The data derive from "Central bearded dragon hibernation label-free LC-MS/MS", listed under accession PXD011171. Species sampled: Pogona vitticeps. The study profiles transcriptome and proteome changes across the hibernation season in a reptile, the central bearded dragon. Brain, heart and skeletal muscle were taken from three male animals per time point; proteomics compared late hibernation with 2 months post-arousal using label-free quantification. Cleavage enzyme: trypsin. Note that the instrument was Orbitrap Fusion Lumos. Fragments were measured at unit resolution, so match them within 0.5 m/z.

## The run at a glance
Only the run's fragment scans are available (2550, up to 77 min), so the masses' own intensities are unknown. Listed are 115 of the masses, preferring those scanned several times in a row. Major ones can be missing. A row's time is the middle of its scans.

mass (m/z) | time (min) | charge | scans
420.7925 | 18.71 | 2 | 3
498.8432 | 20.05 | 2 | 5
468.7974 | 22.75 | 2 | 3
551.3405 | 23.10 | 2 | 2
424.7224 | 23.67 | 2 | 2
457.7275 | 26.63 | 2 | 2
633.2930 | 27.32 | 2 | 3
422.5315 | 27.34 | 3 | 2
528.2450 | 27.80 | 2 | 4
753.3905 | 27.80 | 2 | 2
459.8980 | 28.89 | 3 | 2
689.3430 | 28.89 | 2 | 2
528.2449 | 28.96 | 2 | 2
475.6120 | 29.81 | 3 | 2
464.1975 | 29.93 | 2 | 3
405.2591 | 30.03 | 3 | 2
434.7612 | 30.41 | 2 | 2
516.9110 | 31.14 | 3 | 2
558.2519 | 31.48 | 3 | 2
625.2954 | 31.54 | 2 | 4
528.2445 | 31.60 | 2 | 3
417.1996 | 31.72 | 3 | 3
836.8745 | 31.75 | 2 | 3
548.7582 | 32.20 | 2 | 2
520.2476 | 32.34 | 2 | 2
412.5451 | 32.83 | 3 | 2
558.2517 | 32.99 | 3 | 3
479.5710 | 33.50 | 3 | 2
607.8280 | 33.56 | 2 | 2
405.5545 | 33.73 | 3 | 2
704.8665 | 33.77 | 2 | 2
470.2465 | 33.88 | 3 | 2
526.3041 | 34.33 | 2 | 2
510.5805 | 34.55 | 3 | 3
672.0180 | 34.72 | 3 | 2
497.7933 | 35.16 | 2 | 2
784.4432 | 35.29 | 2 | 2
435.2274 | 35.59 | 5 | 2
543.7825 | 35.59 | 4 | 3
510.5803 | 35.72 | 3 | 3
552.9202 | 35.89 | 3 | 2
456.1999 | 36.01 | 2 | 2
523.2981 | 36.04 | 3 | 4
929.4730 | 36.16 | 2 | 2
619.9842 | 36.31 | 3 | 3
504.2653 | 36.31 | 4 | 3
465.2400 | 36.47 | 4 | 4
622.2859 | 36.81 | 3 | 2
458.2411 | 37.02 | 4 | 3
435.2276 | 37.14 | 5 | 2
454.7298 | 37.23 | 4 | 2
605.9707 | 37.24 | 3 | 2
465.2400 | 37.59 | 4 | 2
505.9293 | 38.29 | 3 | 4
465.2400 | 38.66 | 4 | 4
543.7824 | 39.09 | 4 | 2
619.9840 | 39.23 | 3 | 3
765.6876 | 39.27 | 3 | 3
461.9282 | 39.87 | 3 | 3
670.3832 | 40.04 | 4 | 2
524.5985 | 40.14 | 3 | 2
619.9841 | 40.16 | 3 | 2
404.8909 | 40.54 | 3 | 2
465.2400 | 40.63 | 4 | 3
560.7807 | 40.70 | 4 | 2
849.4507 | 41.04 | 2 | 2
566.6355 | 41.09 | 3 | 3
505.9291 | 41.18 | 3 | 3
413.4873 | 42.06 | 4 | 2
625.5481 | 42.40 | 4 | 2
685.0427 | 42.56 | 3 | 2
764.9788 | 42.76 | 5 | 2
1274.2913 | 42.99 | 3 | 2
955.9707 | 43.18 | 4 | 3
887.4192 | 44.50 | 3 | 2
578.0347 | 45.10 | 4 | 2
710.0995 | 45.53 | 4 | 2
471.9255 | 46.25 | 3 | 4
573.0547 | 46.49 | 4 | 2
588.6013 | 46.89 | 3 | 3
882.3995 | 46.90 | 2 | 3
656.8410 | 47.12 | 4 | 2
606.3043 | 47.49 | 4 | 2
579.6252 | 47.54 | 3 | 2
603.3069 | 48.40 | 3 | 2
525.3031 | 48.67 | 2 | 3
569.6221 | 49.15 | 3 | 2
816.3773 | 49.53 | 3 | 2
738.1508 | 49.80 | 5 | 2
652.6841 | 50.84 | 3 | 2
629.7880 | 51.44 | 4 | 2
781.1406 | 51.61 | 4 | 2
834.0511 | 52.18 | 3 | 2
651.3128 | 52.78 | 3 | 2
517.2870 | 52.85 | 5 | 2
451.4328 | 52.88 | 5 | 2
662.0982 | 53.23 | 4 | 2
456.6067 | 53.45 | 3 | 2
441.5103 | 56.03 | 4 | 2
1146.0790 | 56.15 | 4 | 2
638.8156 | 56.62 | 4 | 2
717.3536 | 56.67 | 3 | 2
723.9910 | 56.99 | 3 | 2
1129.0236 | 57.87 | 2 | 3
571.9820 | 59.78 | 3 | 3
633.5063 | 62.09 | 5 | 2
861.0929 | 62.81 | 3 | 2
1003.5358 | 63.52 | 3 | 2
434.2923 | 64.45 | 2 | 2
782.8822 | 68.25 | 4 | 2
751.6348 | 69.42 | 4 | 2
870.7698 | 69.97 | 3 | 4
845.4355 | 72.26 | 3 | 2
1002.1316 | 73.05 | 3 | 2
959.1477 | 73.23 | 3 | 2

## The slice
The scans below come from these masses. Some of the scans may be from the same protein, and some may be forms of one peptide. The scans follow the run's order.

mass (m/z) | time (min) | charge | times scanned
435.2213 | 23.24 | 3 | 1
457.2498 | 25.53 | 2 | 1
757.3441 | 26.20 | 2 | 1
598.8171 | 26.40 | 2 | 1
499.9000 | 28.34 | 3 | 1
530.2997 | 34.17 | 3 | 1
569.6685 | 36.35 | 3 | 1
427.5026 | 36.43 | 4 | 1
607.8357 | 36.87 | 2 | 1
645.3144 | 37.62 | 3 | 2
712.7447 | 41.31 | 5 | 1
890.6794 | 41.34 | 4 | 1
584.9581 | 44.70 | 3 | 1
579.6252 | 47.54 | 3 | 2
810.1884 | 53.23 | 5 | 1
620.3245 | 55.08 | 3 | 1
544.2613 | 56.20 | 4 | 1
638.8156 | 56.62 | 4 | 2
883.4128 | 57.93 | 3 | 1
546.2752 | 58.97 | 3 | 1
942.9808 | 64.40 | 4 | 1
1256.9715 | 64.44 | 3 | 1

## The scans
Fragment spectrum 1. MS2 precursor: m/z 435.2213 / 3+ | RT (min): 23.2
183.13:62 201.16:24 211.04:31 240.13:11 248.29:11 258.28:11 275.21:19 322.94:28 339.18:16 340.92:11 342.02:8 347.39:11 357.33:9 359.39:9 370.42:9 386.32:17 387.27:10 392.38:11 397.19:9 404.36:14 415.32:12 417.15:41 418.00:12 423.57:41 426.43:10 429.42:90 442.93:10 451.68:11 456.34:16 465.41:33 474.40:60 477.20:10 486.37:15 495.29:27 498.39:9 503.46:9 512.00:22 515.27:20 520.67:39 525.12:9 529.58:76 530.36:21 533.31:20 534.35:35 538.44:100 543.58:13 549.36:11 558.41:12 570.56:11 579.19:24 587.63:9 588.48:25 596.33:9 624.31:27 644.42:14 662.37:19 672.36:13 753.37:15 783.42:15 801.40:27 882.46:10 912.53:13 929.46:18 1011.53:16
Fragment matches: y(8)^2 = 538.44 | precursor-H2O^3 = 429.42 | y(7)^2 = 474.40 | y(7)-H2O^2 = 465.41 | b(2)-H2O = 211.04 | b(4)-H2O = 495.29 | a(2) = 201.16 | y(4) = 533.31 | b(8)^2 or y(4)-H2O = 515.27 | y(5) = 662.37 | y(2) = 275.21 | b(6)^2 or y(3)-H2O = 386.32 | b(3)-H2O = 339.18 | y(3) = 404.36 | b(3) = 357.33
Hits:
1. EVQREEEEKK, firm, 99%
From: Myosin-binding protein C, fast-type isoform X1 (MYBPC2, A0A6J0UT60)

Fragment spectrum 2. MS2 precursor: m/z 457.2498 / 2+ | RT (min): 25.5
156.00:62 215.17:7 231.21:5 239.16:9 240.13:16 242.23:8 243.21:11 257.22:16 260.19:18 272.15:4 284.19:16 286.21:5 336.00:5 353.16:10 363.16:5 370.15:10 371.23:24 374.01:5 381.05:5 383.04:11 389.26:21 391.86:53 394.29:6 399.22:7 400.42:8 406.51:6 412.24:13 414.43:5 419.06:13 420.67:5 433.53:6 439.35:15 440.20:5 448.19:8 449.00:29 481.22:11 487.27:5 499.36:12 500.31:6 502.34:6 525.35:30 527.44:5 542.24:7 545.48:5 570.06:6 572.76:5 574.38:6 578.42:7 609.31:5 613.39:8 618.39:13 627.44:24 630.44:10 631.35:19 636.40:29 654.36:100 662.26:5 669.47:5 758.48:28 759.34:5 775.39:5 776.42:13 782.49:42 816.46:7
Fragment matches: y(5) = 654.36 | y(1) = 156.00 | y(6)^2 = 391.86 | y(6) = 782.49 | y(4) = 525.35 | y(5)-H2O = 636.40 | b(6) = 758.48 | b(3)-H2O = 371.23 | b(3) = 389.26 | b(2) = 260.19 | y(2) = 284.19 | y(3) = 412.24 | b(2)-NH3 = 243.21 | b(5) = 630.44 | b(5)-NH3 = 613.39 | b(2)-H2O = 242.23 | b(4) = 502.34 | y(3)-H2O = 394.29 | b(6) iso1 = 759.34
Hits:
1. MKELQKH, firm, 99%
From: Aconitate hydratase, mitochondrial (ACO2, A0A6J0T4R1)

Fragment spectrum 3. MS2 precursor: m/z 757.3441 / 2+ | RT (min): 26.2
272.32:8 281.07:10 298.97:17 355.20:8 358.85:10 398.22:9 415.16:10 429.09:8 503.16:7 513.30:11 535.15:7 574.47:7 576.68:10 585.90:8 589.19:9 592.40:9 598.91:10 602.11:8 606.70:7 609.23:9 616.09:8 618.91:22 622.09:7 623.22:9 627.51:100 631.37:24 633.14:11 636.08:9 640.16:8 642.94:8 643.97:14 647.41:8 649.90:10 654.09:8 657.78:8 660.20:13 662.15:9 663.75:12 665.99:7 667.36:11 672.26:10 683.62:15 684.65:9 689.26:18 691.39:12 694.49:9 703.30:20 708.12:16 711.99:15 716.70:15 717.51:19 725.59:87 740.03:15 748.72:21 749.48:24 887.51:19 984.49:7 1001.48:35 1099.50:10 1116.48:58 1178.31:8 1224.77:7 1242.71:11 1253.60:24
Fragment matches: y(11)^2 = 627.51 | y(10) = 1116.48 | y(9) = 1001.48 | y(6) = 631.37 | y(11) = 1253.60 | y(8) = 887.51 | b(11) = 1242.71 | b(4) = 513.30 | y(10)-NH3 = 1099.50 | b(3) = 398.22 | b(5)-H2O = 609.23 | y(2) = 272.32 | y(9)-NH3 = 984.49 | y(5) = 574.47
Hits:
1. M[Oxidation]LHDNQQGSSQPR, firm, 99%
From: PDZ and LIM domain protein 3 (PDLIM3, A0A6J0UD35)

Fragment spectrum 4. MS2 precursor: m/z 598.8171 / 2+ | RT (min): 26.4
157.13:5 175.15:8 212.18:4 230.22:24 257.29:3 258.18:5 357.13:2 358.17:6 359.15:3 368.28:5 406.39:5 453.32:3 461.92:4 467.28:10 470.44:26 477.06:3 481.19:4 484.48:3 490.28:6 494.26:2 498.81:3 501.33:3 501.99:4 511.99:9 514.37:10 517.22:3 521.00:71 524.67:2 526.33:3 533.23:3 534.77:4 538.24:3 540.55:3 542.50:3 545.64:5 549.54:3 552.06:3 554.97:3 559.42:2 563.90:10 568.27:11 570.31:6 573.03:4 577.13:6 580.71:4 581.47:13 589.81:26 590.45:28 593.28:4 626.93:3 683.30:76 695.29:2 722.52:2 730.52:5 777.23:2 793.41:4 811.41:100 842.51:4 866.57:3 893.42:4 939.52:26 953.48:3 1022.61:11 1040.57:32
Fragment matches: y(6) = 811.41 | y(5) = 683.30 | y(8)^2 = 521.00 | y(8) = 1040.57 | y(7) = 939.52 | y(7)^2 = 470.44 | precursor-H2O^2 = 589.81 | a(3) = 230.22 | b(9) = 1022.61 | y(3) = 467.28 | b(5) = 514.37 | b(9)^2 or y(8)-H2O^2 = 511.99 | y(1) = 175.15 | y(9)^2 = 570.31 | b(7) = 730.52 | b(3) = 258.18 | b(4)-H2O = 368.28 | y(6)-H2O = 793.41 | b(8) = 893.42
Hits:
1. GVTKKSEYER, firm, 99%
From: Myosin-binding protein C, fast-type isoform X1 (MYBPC2, A0A6J0UT60)

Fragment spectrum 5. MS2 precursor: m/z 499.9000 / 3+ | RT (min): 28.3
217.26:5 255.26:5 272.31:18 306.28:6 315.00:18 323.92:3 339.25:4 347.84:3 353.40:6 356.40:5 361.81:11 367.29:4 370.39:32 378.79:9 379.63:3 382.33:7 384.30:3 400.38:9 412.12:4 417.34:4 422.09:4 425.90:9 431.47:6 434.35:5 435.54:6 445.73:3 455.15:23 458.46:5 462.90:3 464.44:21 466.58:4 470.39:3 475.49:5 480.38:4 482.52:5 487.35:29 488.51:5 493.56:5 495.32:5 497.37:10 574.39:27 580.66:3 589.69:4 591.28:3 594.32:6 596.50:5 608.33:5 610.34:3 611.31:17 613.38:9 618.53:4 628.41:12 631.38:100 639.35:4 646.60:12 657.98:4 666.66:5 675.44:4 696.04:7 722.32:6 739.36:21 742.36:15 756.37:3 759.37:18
Compared with scan 3, the neutral mass is about 16.00 Da lighter. The peaks in common include that scan's y(2), y(5) and y(6).
Fragment matches: y(6) = 631.38 | b(6)^2 = 370.39 | y(4) = 487.35 | y(5) = 574.39 | b(6) = 739.36 | y(7) = 759.37 | y(2) = 272.31 | b(5) = 611.31 | b(4) or b(9)-H2O^2 = 497.37 | y(3) = 400.38 | b(5)-NH3 = 594.32 | y(4) iso1 = 488.51 | y(2)-NH3 = 255.26 | a(2) = 217.26
Hits:
1. MLHDNQQGSSQPR, firm, 99%
From: PDZ and LIM domain protein 3 (PDLIM3, A0A6J0UD35)

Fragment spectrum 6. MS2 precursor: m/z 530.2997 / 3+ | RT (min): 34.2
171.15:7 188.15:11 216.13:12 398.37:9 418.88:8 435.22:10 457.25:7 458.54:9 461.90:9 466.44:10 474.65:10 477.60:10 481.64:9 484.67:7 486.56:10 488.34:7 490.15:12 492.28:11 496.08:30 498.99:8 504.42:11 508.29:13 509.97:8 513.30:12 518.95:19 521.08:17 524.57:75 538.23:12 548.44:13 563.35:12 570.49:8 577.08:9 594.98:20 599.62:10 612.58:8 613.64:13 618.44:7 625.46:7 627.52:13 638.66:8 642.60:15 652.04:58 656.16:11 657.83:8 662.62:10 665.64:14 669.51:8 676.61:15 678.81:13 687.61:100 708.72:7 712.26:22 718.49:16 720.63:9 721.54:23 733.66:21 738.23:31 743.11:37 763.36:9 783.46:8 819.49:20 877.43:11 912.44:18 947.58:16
Fragment matches: y(12)^2 = 687.61 | precursor-H2O^3 = 524.57 | y(11)^2 = 652.04 | y(13)^2 = 738.23 | y(7) = 819.49 | y(10)^2 = 594.98 | y(6) = 718.49 | y(8) = 947.58 | y(4) = 548.44 | b(2) = 216.13 | a(2) = 188.15 | y(3) = 435.22 | y(8)^2 = 474.65 | b(12)^2 = 657.83 | b(6)-NH3 = 625.46
Hits:
1. NTANIQKTGIIC[Carbamidomethyl]KK, firm, 99%
From: Myosin-binding protein C, fast-type isoform X1 (MYBPC2, A0A6J0UT60)

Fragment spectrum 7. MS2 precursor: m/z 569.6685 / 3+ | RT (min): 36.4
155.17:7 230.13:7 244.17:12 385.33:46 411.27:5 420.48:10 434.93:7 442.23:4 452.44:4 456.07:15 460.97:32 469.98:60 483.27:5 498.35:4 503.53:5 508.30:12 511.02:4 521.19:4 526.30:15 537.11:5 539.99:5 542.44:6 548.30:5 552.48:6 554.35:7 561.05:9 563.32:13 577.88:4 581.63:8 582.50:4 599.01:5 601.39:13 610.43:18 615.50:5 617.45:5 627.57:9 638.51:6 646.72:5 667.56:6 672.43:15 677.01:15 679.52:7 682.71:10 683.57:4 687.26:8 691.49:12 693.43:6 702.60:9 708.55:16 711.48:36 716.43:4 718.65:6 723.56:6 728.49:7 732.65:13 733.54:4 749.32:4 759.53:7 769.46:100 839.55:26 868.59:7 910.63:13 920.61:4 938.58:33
Fragment matches: y(9) = 769.46 | b(9)^2 = 469.98 | y(9)^2 = 385.33 | b(7) = 711.48 | b(9) = 938.58 | b(9)-H2O^2 = 460.97 | b(8) = 839.55 | b(6) = 610.43 | y(6)-H2O = 526.30 | y(15)^3 or b(15)^3 = 456.07 | y(8) = 672.43 | y(7) = 601.39 | b(16)^2 = 732.65 | y(2) = 244.17 | y(15)^2 or b(15)^2 = 682.71 | b(8)^2 = 420.48 | y(10) = 868.59 | y(10)^2 = 434.93 | b(7)-H2O = 693.43 | y(13)^2 = 599.01 | b(9)-H2O = 920.61
Hits:
1. SVRAPVTKVPAGGGSVPK, firm, 99%
From: PDZ and LIM domain protein 3 (PDLIM3, A0A6J0UD35)

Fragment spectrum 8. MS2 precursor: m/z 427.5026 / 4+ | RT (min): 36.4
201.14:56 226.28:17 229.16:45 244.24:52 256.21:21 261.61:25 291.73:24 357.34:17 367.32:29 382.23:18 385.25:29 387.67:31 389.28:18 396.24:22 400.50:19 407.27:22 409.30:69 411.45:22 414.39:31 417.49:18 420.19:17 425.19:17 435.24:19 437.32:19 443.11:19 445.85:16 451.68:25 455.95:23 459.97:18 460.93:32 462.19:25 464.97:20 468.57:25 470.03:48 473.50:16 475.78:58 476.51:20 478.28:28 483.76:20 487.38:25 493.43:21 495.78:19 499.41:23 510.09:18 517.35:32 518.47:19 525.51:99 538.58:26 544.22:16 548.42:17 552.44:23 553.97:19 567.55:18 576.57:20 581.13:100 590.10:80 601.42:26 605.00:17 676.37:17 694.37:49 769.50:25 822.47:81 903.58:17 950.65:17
Same neutral mass as scan 7, in a different charge state and at about the same time. The peaks in common include scan 7's b(9)^2, y(2), y(7), y(9) and y(9)^2.
Fragment matches: y(2) = 244.24 | b(9)^2 = 470.03 | b(9)-H2O^2 = 460.93 | b(4) = 414.39 | y(9)^2 = 385.25 | y(7) = 601.42 | y(5) = 487.38 | y(9) = 769.50 | y(15)^3 or b(15)^3 = 455.95 | b(5)^2 = 256.21 | b(11)^2 = 553.97
Hits:
1. SVRAPVTKVPAGGGSVPK, firm, 99%
From: PDZ and LIM domain protein 3 (PDLIM3, A0A6J0UD35)

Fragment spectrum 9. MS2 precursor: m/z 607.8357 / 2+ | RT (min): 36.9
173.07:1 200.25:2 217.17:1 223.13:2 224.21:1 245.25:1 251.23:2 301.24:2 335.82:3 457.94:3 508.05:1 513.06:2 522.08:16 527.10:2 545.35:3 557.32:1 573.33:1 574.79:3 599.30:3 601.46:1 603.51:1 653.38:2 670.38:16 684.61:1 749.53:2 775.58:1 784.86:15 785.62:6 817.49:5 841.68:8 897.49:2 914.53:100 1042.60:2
Fragment matches: y(8) = 914.53 | y(9)^2 = 522.08 | y(6) = 670.38 | y(7) = 817.49 | y(8)^2 = 457.94 | b(5) = 545.35 | y(6)^2 = 335.82 | y(8)-NH3 = 897.49 | y(9) = 1042.60 | b(3) = 301.24
Hits:
1. TAKPFPGVQNR, firm, 99%
From: Synaptopodin-2 isoform X1 (SYNPO2, A0A6J0SQE1)

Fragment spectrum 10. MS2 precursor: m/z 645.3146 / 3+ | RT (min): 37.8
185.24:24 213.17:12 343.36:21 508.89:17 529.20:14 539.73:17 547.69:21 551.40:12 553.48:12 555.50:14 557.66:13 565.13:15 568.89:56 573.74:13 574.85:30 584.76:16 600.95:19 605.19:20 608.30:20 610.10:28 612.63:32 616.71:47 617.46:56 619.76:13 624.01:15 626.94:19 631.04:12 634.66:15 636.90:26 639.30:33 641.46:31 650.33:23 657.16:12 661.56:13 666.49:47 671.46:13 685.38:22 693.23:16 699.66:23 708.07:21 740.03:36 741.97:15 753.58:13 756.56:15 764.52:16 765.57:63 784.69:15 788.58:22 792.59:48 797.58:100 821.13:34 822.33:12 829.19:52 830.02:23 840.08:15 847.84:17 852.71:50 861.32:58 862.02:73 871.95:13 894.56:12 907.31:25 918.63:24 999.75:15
Fragment matches: y(14)^2 = 797.58 | y(15)^2 = 861.32 | y(12)^2 = 666.49 | y(11)^2 = 616.71 | y(13)^2 = 740.03 | b(15)-H2O^2 = 821.13 | precursor-H2O^3 = 639.30 | y(16)^3 = 612.63 | y(15)^3 = 574.85 | a(2) = 185.24 | y(6) = 685.38 | y(6)^2 = 343.36 | y(9)^2 = 508.89 | y(10)^2 = 573.74 | b(2) = 213.17
Hits:
1. VLQDM[Oxidation]VSEESDGRPVTR, firm, 99%
From: PDZ and LIM domain protein 3 (PDLIM3, A0A6J0UD35)

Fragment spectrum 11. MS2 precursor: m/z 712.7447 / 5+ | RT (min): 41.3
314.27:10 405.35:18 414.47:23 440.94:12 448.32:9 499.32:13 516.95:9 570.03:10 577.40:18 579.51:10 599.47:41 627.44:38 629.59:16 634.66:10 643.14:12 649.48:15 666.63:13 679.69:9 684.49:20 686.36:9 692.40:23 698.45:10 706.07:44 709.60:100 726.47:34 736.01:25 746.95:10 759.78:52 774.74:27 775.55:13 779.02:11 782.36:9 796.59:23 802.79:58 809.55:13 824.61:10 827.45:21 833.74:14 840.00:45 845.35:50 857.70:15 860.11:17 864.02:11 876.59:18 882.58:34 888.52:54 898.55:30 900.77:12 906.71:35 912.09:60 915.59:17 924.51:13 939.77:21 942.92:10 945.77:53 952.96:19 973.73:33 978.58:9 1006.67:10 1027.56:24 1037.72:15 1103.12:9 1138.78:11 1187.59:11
Fragment matches: precursor-H2O^5 = 709.60 | y(24)^3 = 912.09 | y(21)^3 = 802.79 | y(23)^3 = 888.52 | y(25)^3 = 945.77 | y(20)^3 = 759.78 | y(22)^3 = 845.35 | b(5) = 627.44 | b(6) = 726.47 | y(17)^2 = 973.73 | b(8) = 898.55 | b(9) = 1027.56 | y(18)^3 = 692.40 | b(7)^2 = 414.47 | b(7) = 827.45 | y(5) = 577.40 | y(15)^2 = 860.11 | y(18)^2 = 1037.72 | b(15)^2 = 857.70 | b(4) = 499.32 | b(11)^2 = 643.14 | y(10) = 1187.59 | y(20)^2 = 1138.78 | b(18)^2 = 1006.67 | b(5)^2 = 314.27 | a(6) = 698.45 | y(14)^2 = 824.61 | y(19)^2 = 1103.12 | y(4) = 448.32
Hits:
1. QRVDQVTAEQEAMKVQAVHSHSEEHQEATTR, firm, 99%
From: Synaptopodin-2 isoform X1 (SYNPO2, A0A6J0SQE1)

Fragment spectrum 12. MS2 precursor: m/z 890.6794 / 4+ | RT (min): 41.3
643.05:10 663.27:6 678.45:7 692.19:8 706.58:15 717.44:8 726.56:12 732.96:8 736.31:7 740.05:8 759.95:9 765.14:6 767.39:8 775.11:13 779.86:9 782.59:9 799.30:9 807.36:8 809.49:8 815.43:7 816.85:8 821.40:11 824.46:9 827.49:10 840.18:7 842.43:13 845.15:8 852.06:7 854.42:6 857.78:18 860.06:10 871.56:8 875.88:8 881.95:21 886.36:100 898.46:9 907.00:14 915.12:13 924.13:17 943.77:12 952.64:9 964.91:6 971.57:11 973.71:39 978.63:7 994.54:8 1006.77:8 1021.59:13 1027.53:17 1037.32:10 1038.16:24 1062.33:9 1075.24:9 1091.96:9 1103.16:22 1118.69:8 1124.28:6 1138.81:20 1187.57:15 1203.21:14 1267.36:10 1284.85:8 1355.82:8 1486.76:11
The same neutral mass as scan 11, at another charge and at about the same time. The peaks in common include that scan's b(15)^2, b(18)^2, y(10), y(15)^2, y(17)^2, y(18)^3, y(19)^2 and y(20)^2.
Fragment matches: precursor-H2O^4 = 886.36 | y(17)^2 = 973.71 | y(19)^2 = 1103.16 | y(20)^2 = 1138.81 | b(15)^2 = 857.78 | b(9) = 1027.53 | y(16)^2 = 924.13 | y(10) = 1187.57 | y(12)^2 = 706.58 | y(21)^2 = 1203.21 | y(13)^2 = 775.11 | y(16)-H2O^2 = 915.12 | y(7) = 842.43 | b(6) = 726.56 | y(8) = 971.57 | b(13) = 1486.76 | b(7) = 827.49 | b(11)^2 = 643.05 | y(22)^2 = 1267.36 | y(15)^2 = 860.06 | b(8) = 898.46 | b(19)^2 = 1075.24 | y(7)-H2O or y(14)^2 = 824.46 | b(20)^2 = 1118.69 | b(7)-H2O = 809.49 | b(18)^2 = 1006.77 | y(18)^3 = 692.19 | b(12) = 1355.82 | b(12)^2 = 678.45 | y(26)^3 = 978.63
Hits:
1. QRVDQVTAEQEAMKVQAVHSHSEEHQEATTR, firm, 99%
From: Synaptopodin-2 isoform X1 (SYNPO2, A0A6J0SQE1)

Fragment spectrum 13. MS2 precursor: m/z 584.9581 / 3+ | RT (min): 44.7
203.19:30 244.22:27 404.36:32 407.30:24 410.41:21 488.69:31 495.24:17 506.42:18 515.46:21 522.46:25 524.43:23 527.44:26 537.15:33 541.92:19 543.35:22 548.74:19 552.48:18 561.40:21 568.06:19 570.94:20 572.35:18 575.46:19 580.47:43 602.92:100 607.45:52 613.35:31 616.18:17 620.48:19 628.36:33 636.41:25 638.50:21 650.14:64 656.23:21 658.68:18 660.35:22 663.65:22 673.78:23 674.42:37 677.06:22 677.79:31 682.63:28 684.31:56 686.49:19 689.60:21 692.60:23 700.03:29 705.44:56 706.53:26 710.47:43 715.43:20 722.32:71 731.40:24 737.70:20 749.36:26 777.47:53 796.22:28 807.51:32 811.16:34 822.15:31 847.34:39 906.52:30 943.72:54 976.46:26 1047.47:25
Fragment matches: b(6) = 684.31 | y(7) = 777.47 | y(5) = 607.45 | b(7) = 847.34 | y(11)^2 = 628.36 | b(8)^2 = 488.69 | y(8) = 906.52 | y(2) = 244.22 | b(8) = 976.46 | b(9) = 1047.47 | y(3) = 407.30 | b(9)^2 = 524.43 | b(12)^2 = 673.78 | y(12)^2 = 677.06 | b(9)-H2O^2 = 515.46 | y(4) = 506.42
Hits:
1. M[Oxidation]RPPEGYEAVTVYPK, firm, 99%
From: PDZ and LIM domain protein 3 (PDLIM3, A0A6J0UD35)

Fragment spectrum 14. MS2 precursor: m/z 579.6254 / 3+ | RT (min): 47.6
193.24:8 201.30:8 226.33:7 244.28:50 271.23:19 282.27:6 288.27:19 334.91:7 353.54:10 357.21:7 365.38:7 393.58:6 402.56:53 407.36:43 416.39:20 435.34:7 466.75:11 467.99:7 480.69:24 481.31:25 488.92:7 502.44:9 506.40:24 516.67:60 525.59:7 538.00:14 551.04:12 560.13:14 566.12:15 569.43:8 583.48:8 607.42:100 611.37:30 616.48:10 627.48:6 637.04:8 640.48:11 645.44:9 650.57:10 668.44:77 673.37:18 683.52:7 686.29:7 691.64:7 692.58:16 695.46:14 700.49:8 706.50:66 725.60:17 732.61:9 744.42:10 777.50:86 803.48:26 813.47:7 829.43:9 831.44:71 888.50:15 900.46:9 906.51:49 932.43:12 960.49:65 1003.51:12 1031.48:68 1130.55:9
Compared with scan 13, this peptide measures about 16.00 Da lighter. The peaks in common include scan 13's y(2), y(3), y(4), y(5), y(7) and y(8). Moved by the same mass, divided by the ion's charge: that scan's b(6) to 668.44, b(7) to 831.44, b(8) to 960.49, b(8)^2 to 480.69, b(9) to 1031.48.
Fragment matches: y(5) = 607.42 | y(7) = 777.50 | b(6) = 668.44 | b(7) = 831.44 | b(9) = 1031.48 | y(6) = 706.50 | b(8) = 960.49 | b(9)^2 = 516.67 | y(2) = 244.28 | y(8) = 906.51 | y(3) = 407.36 | b(5) = 611.37 | y(14)^2 = 803.48 | y(4) = 506.40 | b(8)^2 = 480.69 | b(7)^2 = 416.39 | b(2)-NH3 = 271.23 | b(2) = 288.27 | y(13)^2 = 725.60 | b(10)^2 = 566.12 | b(11)^2 = 616.48 | b(10) = 1130.55 | b(3)^2 = 193.24 | b(7)-H2O = 813.47 | b(6)^2 = 334.91 | a(3) = 357.21
Hits:
1. MRPPEGYEAVTVYPK, firm, 99%
From: PDZ and LIM domain protein 3 (PDLIM3, A0A6J0UD35)

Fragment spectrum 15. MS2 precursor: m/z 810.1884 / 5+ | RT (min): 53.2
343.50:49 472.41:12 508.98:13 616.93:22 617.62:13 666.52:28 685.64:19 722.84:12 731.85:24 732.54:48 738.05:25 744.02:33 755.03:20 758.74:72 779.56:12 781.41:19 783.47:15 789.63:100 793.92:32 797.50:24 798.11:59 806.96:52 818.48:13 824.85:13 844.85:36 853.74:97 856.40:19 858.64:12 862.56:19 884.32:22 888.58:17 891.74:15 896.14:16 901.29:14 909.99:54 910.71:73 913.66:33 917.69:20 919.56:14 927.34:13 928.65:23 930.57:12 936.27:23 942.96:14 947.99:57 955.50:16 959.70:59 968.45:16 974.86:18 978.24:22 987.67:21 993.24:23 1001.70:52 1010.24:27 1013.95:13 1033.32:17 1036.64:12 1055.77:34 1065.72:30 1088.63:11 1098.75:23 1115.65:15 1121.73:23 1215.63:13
Relative to scan 10, this peptide measures about 2112.98 Da heavier. Shared peaks include scan 10's y(6)^2, y(9)^2, y(11)^2 and y(12)^2.
Fragment matches: y(14)^2 = 789.63 | y(15)^2 = 853.74 | y(17)^2 = 959.70 | y(16)^2 = 909.99 | b(18)^2 = 1001.70 | precursor-H2O^5 = 806.96 | y(6)^2 = 343.50 | y(29)^3 = 1055.77 | b(20)^3 = 744.02 | b(19)^2 = 1065.72 | y(12)^2 = 666.52 | y(13)^2 or y(19)^3 = 731.85 | b(30)^3 = 1121.73 | b(16)^2 = 884.32 | y(11)^2 = 616.93 | y(7)-NH3 = 783.47 | y(11)-NH3 = 1215.63 | y(9)^2 = 508.98 | y(4) = 472.41
Hits:
1. M[Oxidation]LHDNQQGSSQPRQSGSFKVLQDMVSEESDGRPVTR, firm, 98%
From: PDZ and LIM domain protein 3 (PDLIM3, A0A6J0UD35)

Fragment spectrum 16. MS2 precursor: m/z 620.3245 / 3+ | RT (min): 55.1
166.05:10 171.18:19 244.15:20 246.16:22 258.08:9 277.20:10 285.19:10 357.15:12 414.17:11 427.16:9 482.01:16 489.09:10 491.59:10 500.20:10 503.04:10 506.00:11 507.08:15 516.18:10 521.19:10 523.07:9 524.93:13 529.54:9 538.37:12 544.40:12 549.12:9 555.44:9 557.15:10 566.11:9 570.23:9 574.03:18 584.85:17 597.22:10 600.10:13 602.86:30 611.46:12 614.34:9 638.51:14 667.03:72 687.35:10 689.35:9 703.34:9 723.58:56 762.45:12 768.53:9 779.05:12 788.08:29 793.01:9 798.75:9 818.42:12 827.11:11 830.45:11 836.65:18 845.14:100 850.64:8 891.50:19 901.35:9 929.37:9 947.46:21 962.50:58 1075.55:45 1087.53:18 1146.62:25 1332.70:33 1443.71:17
Fragment matches: y(15)^2 = 845.14 | y(12)^2 = 667.03 | y(8) = 962.50 | y(13)^2 = 723.58 | y(9) = 1075.55 | y(12) = 1332.70 | y(14)^2 = 788.08 | y(10) = 1146.62 | y(2) = 246.16 | y(7) = 891.50 | b(2) = 171.18 | y(10)^2 = 574.03 | y(8)^2 = 482.01 | y(11)^2 = 638.51 | y(14)-H2O^2 = 779.05 | y(6) = 762.45 | y(9)^2 = 538.37 | b(4) = 414.17 | b(3) = 285.19 | precursor-H2O^3 = 614.34
Hits:
1. AVNELGEAIAEC[Carbamidomethyl]KLDVK, firm, 99%
From: Myosin-binding protein C, fast-type isoform X1 (MYBPC2, A0A6J0UT60)

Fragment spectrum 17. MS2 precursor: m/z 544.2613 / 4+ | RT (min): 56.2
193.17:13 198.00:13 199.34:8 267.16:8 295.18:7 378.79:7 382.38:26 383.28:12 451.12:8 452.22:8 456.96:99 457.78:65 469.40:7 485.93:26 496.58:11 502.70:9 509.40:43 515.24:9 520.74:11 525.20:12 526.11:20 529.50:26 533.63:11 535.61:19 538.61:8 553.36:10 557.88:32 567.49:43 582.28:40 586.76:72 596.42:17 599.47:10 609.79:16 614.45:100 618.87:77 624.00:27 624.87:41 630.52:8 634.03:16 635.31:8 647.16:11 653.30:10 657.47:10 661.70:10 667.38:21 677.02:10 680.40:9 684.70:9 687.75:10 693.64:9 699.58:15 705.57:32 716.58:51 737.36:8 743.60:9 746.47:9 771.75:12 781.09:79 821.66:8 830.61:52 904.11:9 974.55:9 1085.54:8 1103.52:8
Fragment matches: b(5) = 614.45 | y(13)^2 = 781.09 | y(14)^2 = 830.61 | y(12)^2 = 716.58 | y(9)^2 = 567.49 | y(10)^2 = 624.00 | y(8)^2 = 485.93 | a(2) = 193.17 | y(11)^2 = 687.75 | y(15)^2 = 904.11 | b(4) = 515.24 | y(14)-H2O^2 = 821.66 | y(9)^3 = 378.79
Hits:
1. GYFFVEGQLYC[Carbamidomethyl]EAHARAR, firm, 99%
From: PDZ and LIM domain protein 3 (PDLIM3, A0A6J0UD35)

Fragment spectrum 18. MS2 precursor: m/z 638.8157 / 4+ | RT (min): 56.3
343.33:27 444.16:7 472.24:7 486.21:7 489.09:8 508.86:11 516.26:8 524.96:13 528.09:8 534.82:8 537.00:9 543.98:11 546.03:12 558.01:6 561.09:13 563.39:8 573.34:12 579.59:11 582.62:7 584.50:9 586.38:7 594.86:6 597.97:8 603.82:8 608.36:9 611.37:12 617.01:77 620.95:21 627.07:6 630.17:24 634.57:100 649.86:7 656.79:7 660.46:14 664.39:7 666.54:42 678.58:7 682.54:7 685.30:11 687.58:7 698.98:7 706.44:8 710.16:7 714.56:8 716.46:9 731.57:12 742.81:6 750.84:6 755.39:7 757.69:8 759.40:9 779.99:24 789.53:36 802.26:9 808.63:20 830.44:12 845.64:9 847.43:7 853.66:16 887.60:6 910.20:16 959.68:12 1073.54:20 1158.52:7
Compared with scan 10, the neutral mass is about 618.31 Da heavier. The peaks in common include scan 10's y(6), y(6)^2, y(9)^2, y(10)^2, y(11)^2 and y(12)^2.
Fragment matches: precursor-H2O^4 = 634.57 | y(11)^2 = 617.01 | y(12)^2 = 666.54 | y(14)^2 = 789.53 | y(6)^2 = 343.33 | y(21)^3 = 779.99 | b(10)-NH3 = 1073.54 | y(16)^2 = 910.20 | y(15)^2 = 853.66 | b(10)^2 = 546.03 | b(8)-NH3 = 830.44 | b(11)^2 or y(5)-NH3 = 611.37 | y(10)^2 = 573.34 | y(17)^2 = 959.68 | y(9)^2 = 508.86 | y(6) = 685.30 | b(7)-H2O = 716.46 | a(7) = 706.44 | y(4) = 472.24 | b(8) = 847.43 | y(8) = 887.60
Hits:
1. QSGSFKVLQDMVSEESDGRPVTR, firm, 99%
From: PDZ and LIM domain protein 3 (PDLIM3, A0A6J0UD35)

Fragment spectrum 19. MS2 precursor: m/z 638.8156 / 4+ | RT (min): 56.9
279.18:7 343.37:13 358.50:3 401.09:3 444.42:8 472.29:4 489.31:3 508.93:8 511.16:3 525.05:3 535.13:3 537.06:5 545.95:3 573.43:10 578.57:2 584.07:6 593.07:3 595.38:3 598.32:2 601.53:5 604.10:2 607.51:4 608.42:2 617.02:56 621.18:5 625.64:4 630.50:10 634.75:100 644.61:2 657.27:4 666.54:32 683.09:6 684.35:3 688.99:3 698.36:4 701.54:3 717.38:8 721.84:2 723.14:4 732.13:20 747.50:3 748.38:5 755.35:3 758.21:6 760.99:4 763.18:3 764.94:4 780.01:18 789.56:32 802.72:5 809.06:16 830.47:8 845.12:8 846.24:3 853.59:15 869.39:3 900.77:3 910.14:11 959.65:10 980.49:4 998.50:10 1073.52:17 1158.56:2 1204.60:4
Same precursor as scan 18. The peaks in common include scan 18's y(10)^2, y(11)^2, y(12)^2, y(14)^2, y(15)^2, y(16)^2, y(17)^2 and y(21)^3.
Fragment matches: y(11)^2 = 617.02 | y(14)^2 = 789.56 | y(12)^2 = 666.54 | y(13)^2 = 732.13 | y(21)^3 = 780.01 | b(10)-NH3 = 1073.52 | y(22)^3 = 809.06 | y(15)^2 = 853.59 | y(6)^2 = 343.37 | y(16)^2 = 910.14 | y(10)^2 = 573.43 | y(17)^2 = 959.65 | y(9)-H2O = 998.50 | y(9)^2 = 508.93 | b(8)-NH3 = 830.47 | b(7)-NH3 = 717.38 | y(4) = 472.29
Hits:
1. QSGSFKVLQDMVSEESDGRPVTR, firm, 99%
From: PDZ and LIM domain protein 3 (PDLIM3, A0A6J0UD35)

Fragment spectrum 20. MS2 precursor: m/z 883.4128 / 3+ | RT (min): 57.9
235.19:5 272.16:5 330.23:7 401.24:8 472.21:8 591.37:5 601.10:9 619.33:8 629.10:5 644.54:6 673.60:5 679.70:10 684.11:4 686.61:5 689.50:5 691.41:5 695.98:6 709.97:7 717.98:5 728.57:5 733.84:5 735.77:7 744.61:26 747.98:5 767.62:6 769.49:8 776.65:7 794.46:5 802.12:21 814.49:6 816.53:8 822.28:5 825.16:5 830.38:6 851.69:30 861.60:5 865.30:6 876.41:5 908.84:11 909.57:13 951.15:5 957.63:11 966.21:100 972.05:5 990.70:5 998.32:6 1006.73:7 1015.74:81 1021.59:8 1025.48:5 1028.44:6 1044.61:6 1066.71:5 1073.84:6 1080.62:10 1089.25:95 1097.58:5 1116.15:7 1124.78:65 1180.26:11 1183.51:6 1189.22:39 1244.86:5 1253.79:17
Fragment matches: y(17)^2 = 966.21 | y(19)^2 = 1089.25 | y(18)^2 = 1015.74 | y(20)^2 = 1124.78 | y(21)^2 = 1189.22 | y(15)^2 = 851.69 | y(13)^2 = 744.61 | y(14)^2 or b(16)^2 = 802.12 | y(22)^2 = 1253.79 | y(21)-H2O^2 = 1180.26 | y(16)^2 = 908.84 | y(12)^2 = 679.70 | y(10)^2 = 601.10 | b(5) = 472.21 | y(6) = 816.53 | b(6) = 619.33 | b(4) = 401.24 | b(8)-H2O = 814.49 | b(3) = 272.16
Hits:
1. AAEEAFVNDVDEASPGTEWERVAR, firm, 99%
From: Clathrin light chain (CLTA, A0A6J0TEV2)

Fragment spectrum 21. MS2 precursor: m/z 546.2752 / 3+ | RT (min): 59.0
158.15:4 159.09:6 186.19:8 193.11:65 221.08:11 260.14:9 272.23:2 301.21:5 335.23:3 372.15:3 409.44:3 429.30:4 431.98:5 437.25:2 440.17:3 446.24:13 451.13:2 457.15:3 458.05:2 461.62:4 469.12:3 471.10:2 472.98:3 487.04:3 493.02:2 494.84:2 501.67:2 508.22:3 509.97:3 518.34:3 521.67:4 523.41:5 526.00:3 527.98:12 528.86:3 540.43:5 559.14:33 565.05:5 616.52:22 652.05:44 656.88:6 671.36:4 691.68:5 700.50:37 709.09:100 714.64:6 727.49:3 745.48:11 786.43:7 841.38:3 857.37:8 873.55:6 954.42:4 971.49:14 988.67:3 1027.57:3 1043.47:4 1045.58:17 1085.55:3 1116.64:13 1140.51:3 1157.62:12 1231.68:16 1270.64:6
Fragment matches: y(12)^2 = 709.09 | a(2) = 193.11 | y(11)^2 = 652.05 | y(9)^2 = 559.14 | y(10)^2 = 616.52 | y(8) = 1045.58 | y(10) = 1231.68 | y(7)-NH3 = 971.49 | y(9) = 1116.64 | y(3) = 446.24 | y(5) = 745.48 | b(2) = 221.08 | y(2) = 260.14 | y(6) = 873.55 | W immonium = 159.09 | y(8)^2 = 523.41 | y(7) = 988.67 | b(3) = 335.23 | y(5)-H2O = 727.49 | y(8)-H2O = 1027.57 | y(7)^2 = 494.84 | y(6)^2 = 437.25
Hits:
1. GYNADAGDKWIWLK, firm, 99%
From: NADH dehydrogenase [ubiquinone] 1 alpha subcomplex subunit 10, mitochondrial (NDUFA10, A0ABM5EQ19)

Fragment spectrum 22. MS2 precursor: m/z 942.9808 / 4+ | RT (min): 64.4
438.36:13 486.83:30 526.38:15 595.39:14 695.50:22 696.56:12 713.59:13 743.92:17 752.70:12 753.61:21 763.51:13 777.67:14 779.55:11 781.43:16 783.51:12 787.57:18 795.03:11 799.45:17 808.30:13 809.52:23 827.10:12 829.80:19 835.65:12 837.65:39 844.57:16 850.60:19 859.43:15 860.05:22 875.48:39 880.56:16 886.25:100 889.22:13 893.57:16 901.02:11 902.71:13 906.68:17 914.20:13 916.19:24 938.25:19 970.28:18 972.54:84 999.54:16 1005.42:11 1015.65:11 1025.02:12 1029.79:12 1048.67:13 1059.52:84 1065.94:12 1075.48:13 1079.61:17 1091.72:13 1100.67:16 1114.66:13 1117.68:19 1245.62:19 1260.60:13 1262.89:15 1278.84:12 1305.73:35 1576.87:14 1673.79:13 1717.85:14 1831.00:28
Fragment matches: y(16)^2 = 886.25 | y(8) = 972.54 | y(9) = 1059.52 | y(15)^2 = 837.65 | y(7) = 875.48 | b(13) = 1305.73 | y(8)^2 = 486.83 | b(18) = 1831.00 | b(18)^2 = 916.19 | b(11) = 1117.68 | y(11) = 1245.62 | y(18)^2 = 970.28 | b(25)^2 = 1262.89 | b(17)^2 = 859.43 | y(14) = 1576.87 | b(17) = 1717.85 | y(7)^2 = 438.36 | y(15) = 1673.79 | b(21)^2 = 1048.67
Hits:
1. AAAPFSPTRSMTSPLSDLPAPPPYASVSPPPETLYR, good, 90%
From: Synaptopodin-2 isoform X1 (SYNPO2, A0A6J0SQE1)

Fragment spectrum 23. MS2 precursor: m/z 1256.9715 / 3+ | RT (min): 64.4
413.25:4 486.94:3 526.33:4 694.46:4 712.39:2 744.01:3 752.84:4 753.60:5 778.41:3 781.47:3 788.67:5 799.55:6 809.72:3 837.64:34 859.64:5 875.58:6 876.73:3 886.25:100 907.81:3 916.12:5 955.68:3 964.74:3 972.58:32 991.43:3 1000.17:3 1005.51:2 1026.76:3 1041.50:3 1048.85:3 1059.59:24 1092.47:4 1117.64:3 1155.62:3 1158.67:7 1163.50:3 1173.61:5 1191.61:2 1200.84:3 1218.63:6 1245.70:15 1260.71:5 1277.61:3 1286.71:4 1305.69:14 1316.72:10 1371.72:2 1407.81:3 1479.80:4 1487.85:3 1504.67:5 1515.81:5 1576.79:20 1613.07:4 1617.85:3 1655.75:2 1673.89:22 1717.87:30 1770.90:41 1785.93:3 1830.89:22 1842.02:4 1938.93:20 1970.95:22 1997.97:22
The same neutral mass as scan 22, at another charge and at about the same time. The peaks in common include that scan's y(8), y(8)^2, y(9), y(11), y(14), y(15), y(15)^2 and y(16)^2.
Fragment matches: y(16)^2 = 886.25 | y(16) = 1770.90 | y(15)^2 = 837.64 | y(8) = 972.58 | b(17) = 1717.87 | y(9) = 1059.59 | y(15) = 1673.89 | b(18) = 1830.89 | y(18) = 1938.93 | y(14) = 1576.79 | y(11) = 1245.70 | b(13) = 1305.69 | y(12) = 1316.72 | y(10) = 1158.67 | b(12) = 1218.63 | y(7) = 875.58 | b(17)^2 = 859.64 | b(15) = 1515.81 | b(18)^2 = 916.12 | y(17) = 1842.02 | y(13) = 1479.80 | y(30)^2 = 1613.07 | b(19)^2 = 964.74 | y(6) = 778.41 | b(11) = 1117.64 | y(8)^2 = 486.94 | y(19)^2 = 1026.76 | y(7) iso1 = 876.73 | y(9)-H2O = 1041.50 | b(20)^2 = 1000.17 | b(21)^2 = 1048.85
Hits:
1. AAAPFSPTRSMTSPLSDLPAPPPYASVSPPPETLYR, firm, 99%
From: Synaptopodin-2 isoform X1 (SYNPO2, A0A6J0SQE1)

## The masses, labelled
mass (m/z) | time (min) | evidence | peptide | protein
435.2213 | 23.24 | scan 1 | EVQREEEEKK | MYBPC2
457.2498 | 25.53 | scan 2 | MKELQKH | ACO2
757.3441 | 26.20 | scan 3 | M[Oxidation]LHDNQQGSSQPR | PDLIM3
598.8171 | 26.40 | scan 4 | GVTKKSEYER | MYBPC2
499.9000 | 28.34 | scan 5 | MLHDNQQGSSQPR | PDLIM3
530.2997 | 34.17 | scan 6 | NTANIQKTGIIC[Carbamidomethyl]KK | MYBPC2
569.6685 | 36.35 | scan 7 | SVRAPVTKVPAGGGSVPK | PDLIM3
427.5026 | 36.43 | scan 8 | SVRAPVTKVPAGGGSVPK | PDLIM3
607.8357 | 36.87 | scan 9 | TAKPFPGVQNR | SYNPO2
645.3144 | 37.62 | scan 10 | VLQDM[Oxidation]VSEESDGRPVTR | PDLIM3
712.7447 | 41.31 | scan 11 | QRVDQVTAEQEAMKVQAVHSHSEEHQEATTR | SYNPO2
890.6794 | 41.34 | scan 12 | QRVDQVTAEQEAMKVQAVHSHSEEHQEATTR | SYNPO2
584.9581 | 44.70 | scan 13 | M[Oxidation]RPPEGYEAVTVYPK | PDLIM3
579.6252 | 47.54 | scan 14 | MRPPEGYEAVTVYPK | PDLIM3
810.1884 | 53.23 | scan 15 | M[Oxidation]LHDNQQGSSQPRQSGSFKVLQDMVSEESDGRPVTR | PDLIM3
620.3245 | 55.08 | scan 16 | AVNELGEAIAEC[Carbamidomethyl]KLDVK | MYBPC2
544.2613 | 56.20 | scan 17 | GYFFVEGQLYC[Carbamidomethyl]EAHARAR | PDLIM3
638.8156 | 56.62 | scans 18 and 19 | QSGSFKVLQDMVSEESDGRPVTR | PDLIM3
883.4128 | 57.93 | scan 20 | AAEEAFVNDVDEASPGTEWERVAR | CLTA
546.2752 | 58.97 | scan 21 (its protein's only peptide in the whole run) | GYNADAGDKWIWLK | NDUFA10 (rests on one peptide)
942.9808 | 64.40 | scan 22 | AAAPFSPTRSMTSPLSDLPAPPPYASVSPPPETLYR | SYNPO2
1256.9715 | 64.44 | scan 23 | AAAPFSPTRSMTSPLSDLPAPPPYASVSPPPETLYR | SYNPO2

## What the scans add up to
- Scans 1, 4, 6 and 16: 4 peptides of Myosin-binding protein C, fast-type isoform X1 (MYBPC2, A0A6J0UT60). These scans cover residues 191-200, 222-231, 1025-1038 and 1124-1140 of its 1143 residues.
- Scans 3, 5, 7, 8, 10, 13, 14, 15, 17, 18 and 19: 7 peptides of PDZ and LIM domain protein 3 (PDLIM3, A0A6J0UD35). These scans cover residues 236-289 and 330-362 of its 363 residues.
- Scans 9, 11, 12, 22 and 23: 3 peptides of Synaptopodin-2 isoform X1 (SYNPO2, A0A6J0SQE1). These scans cover residues 505-535 and 604-650 of its 1282 residues.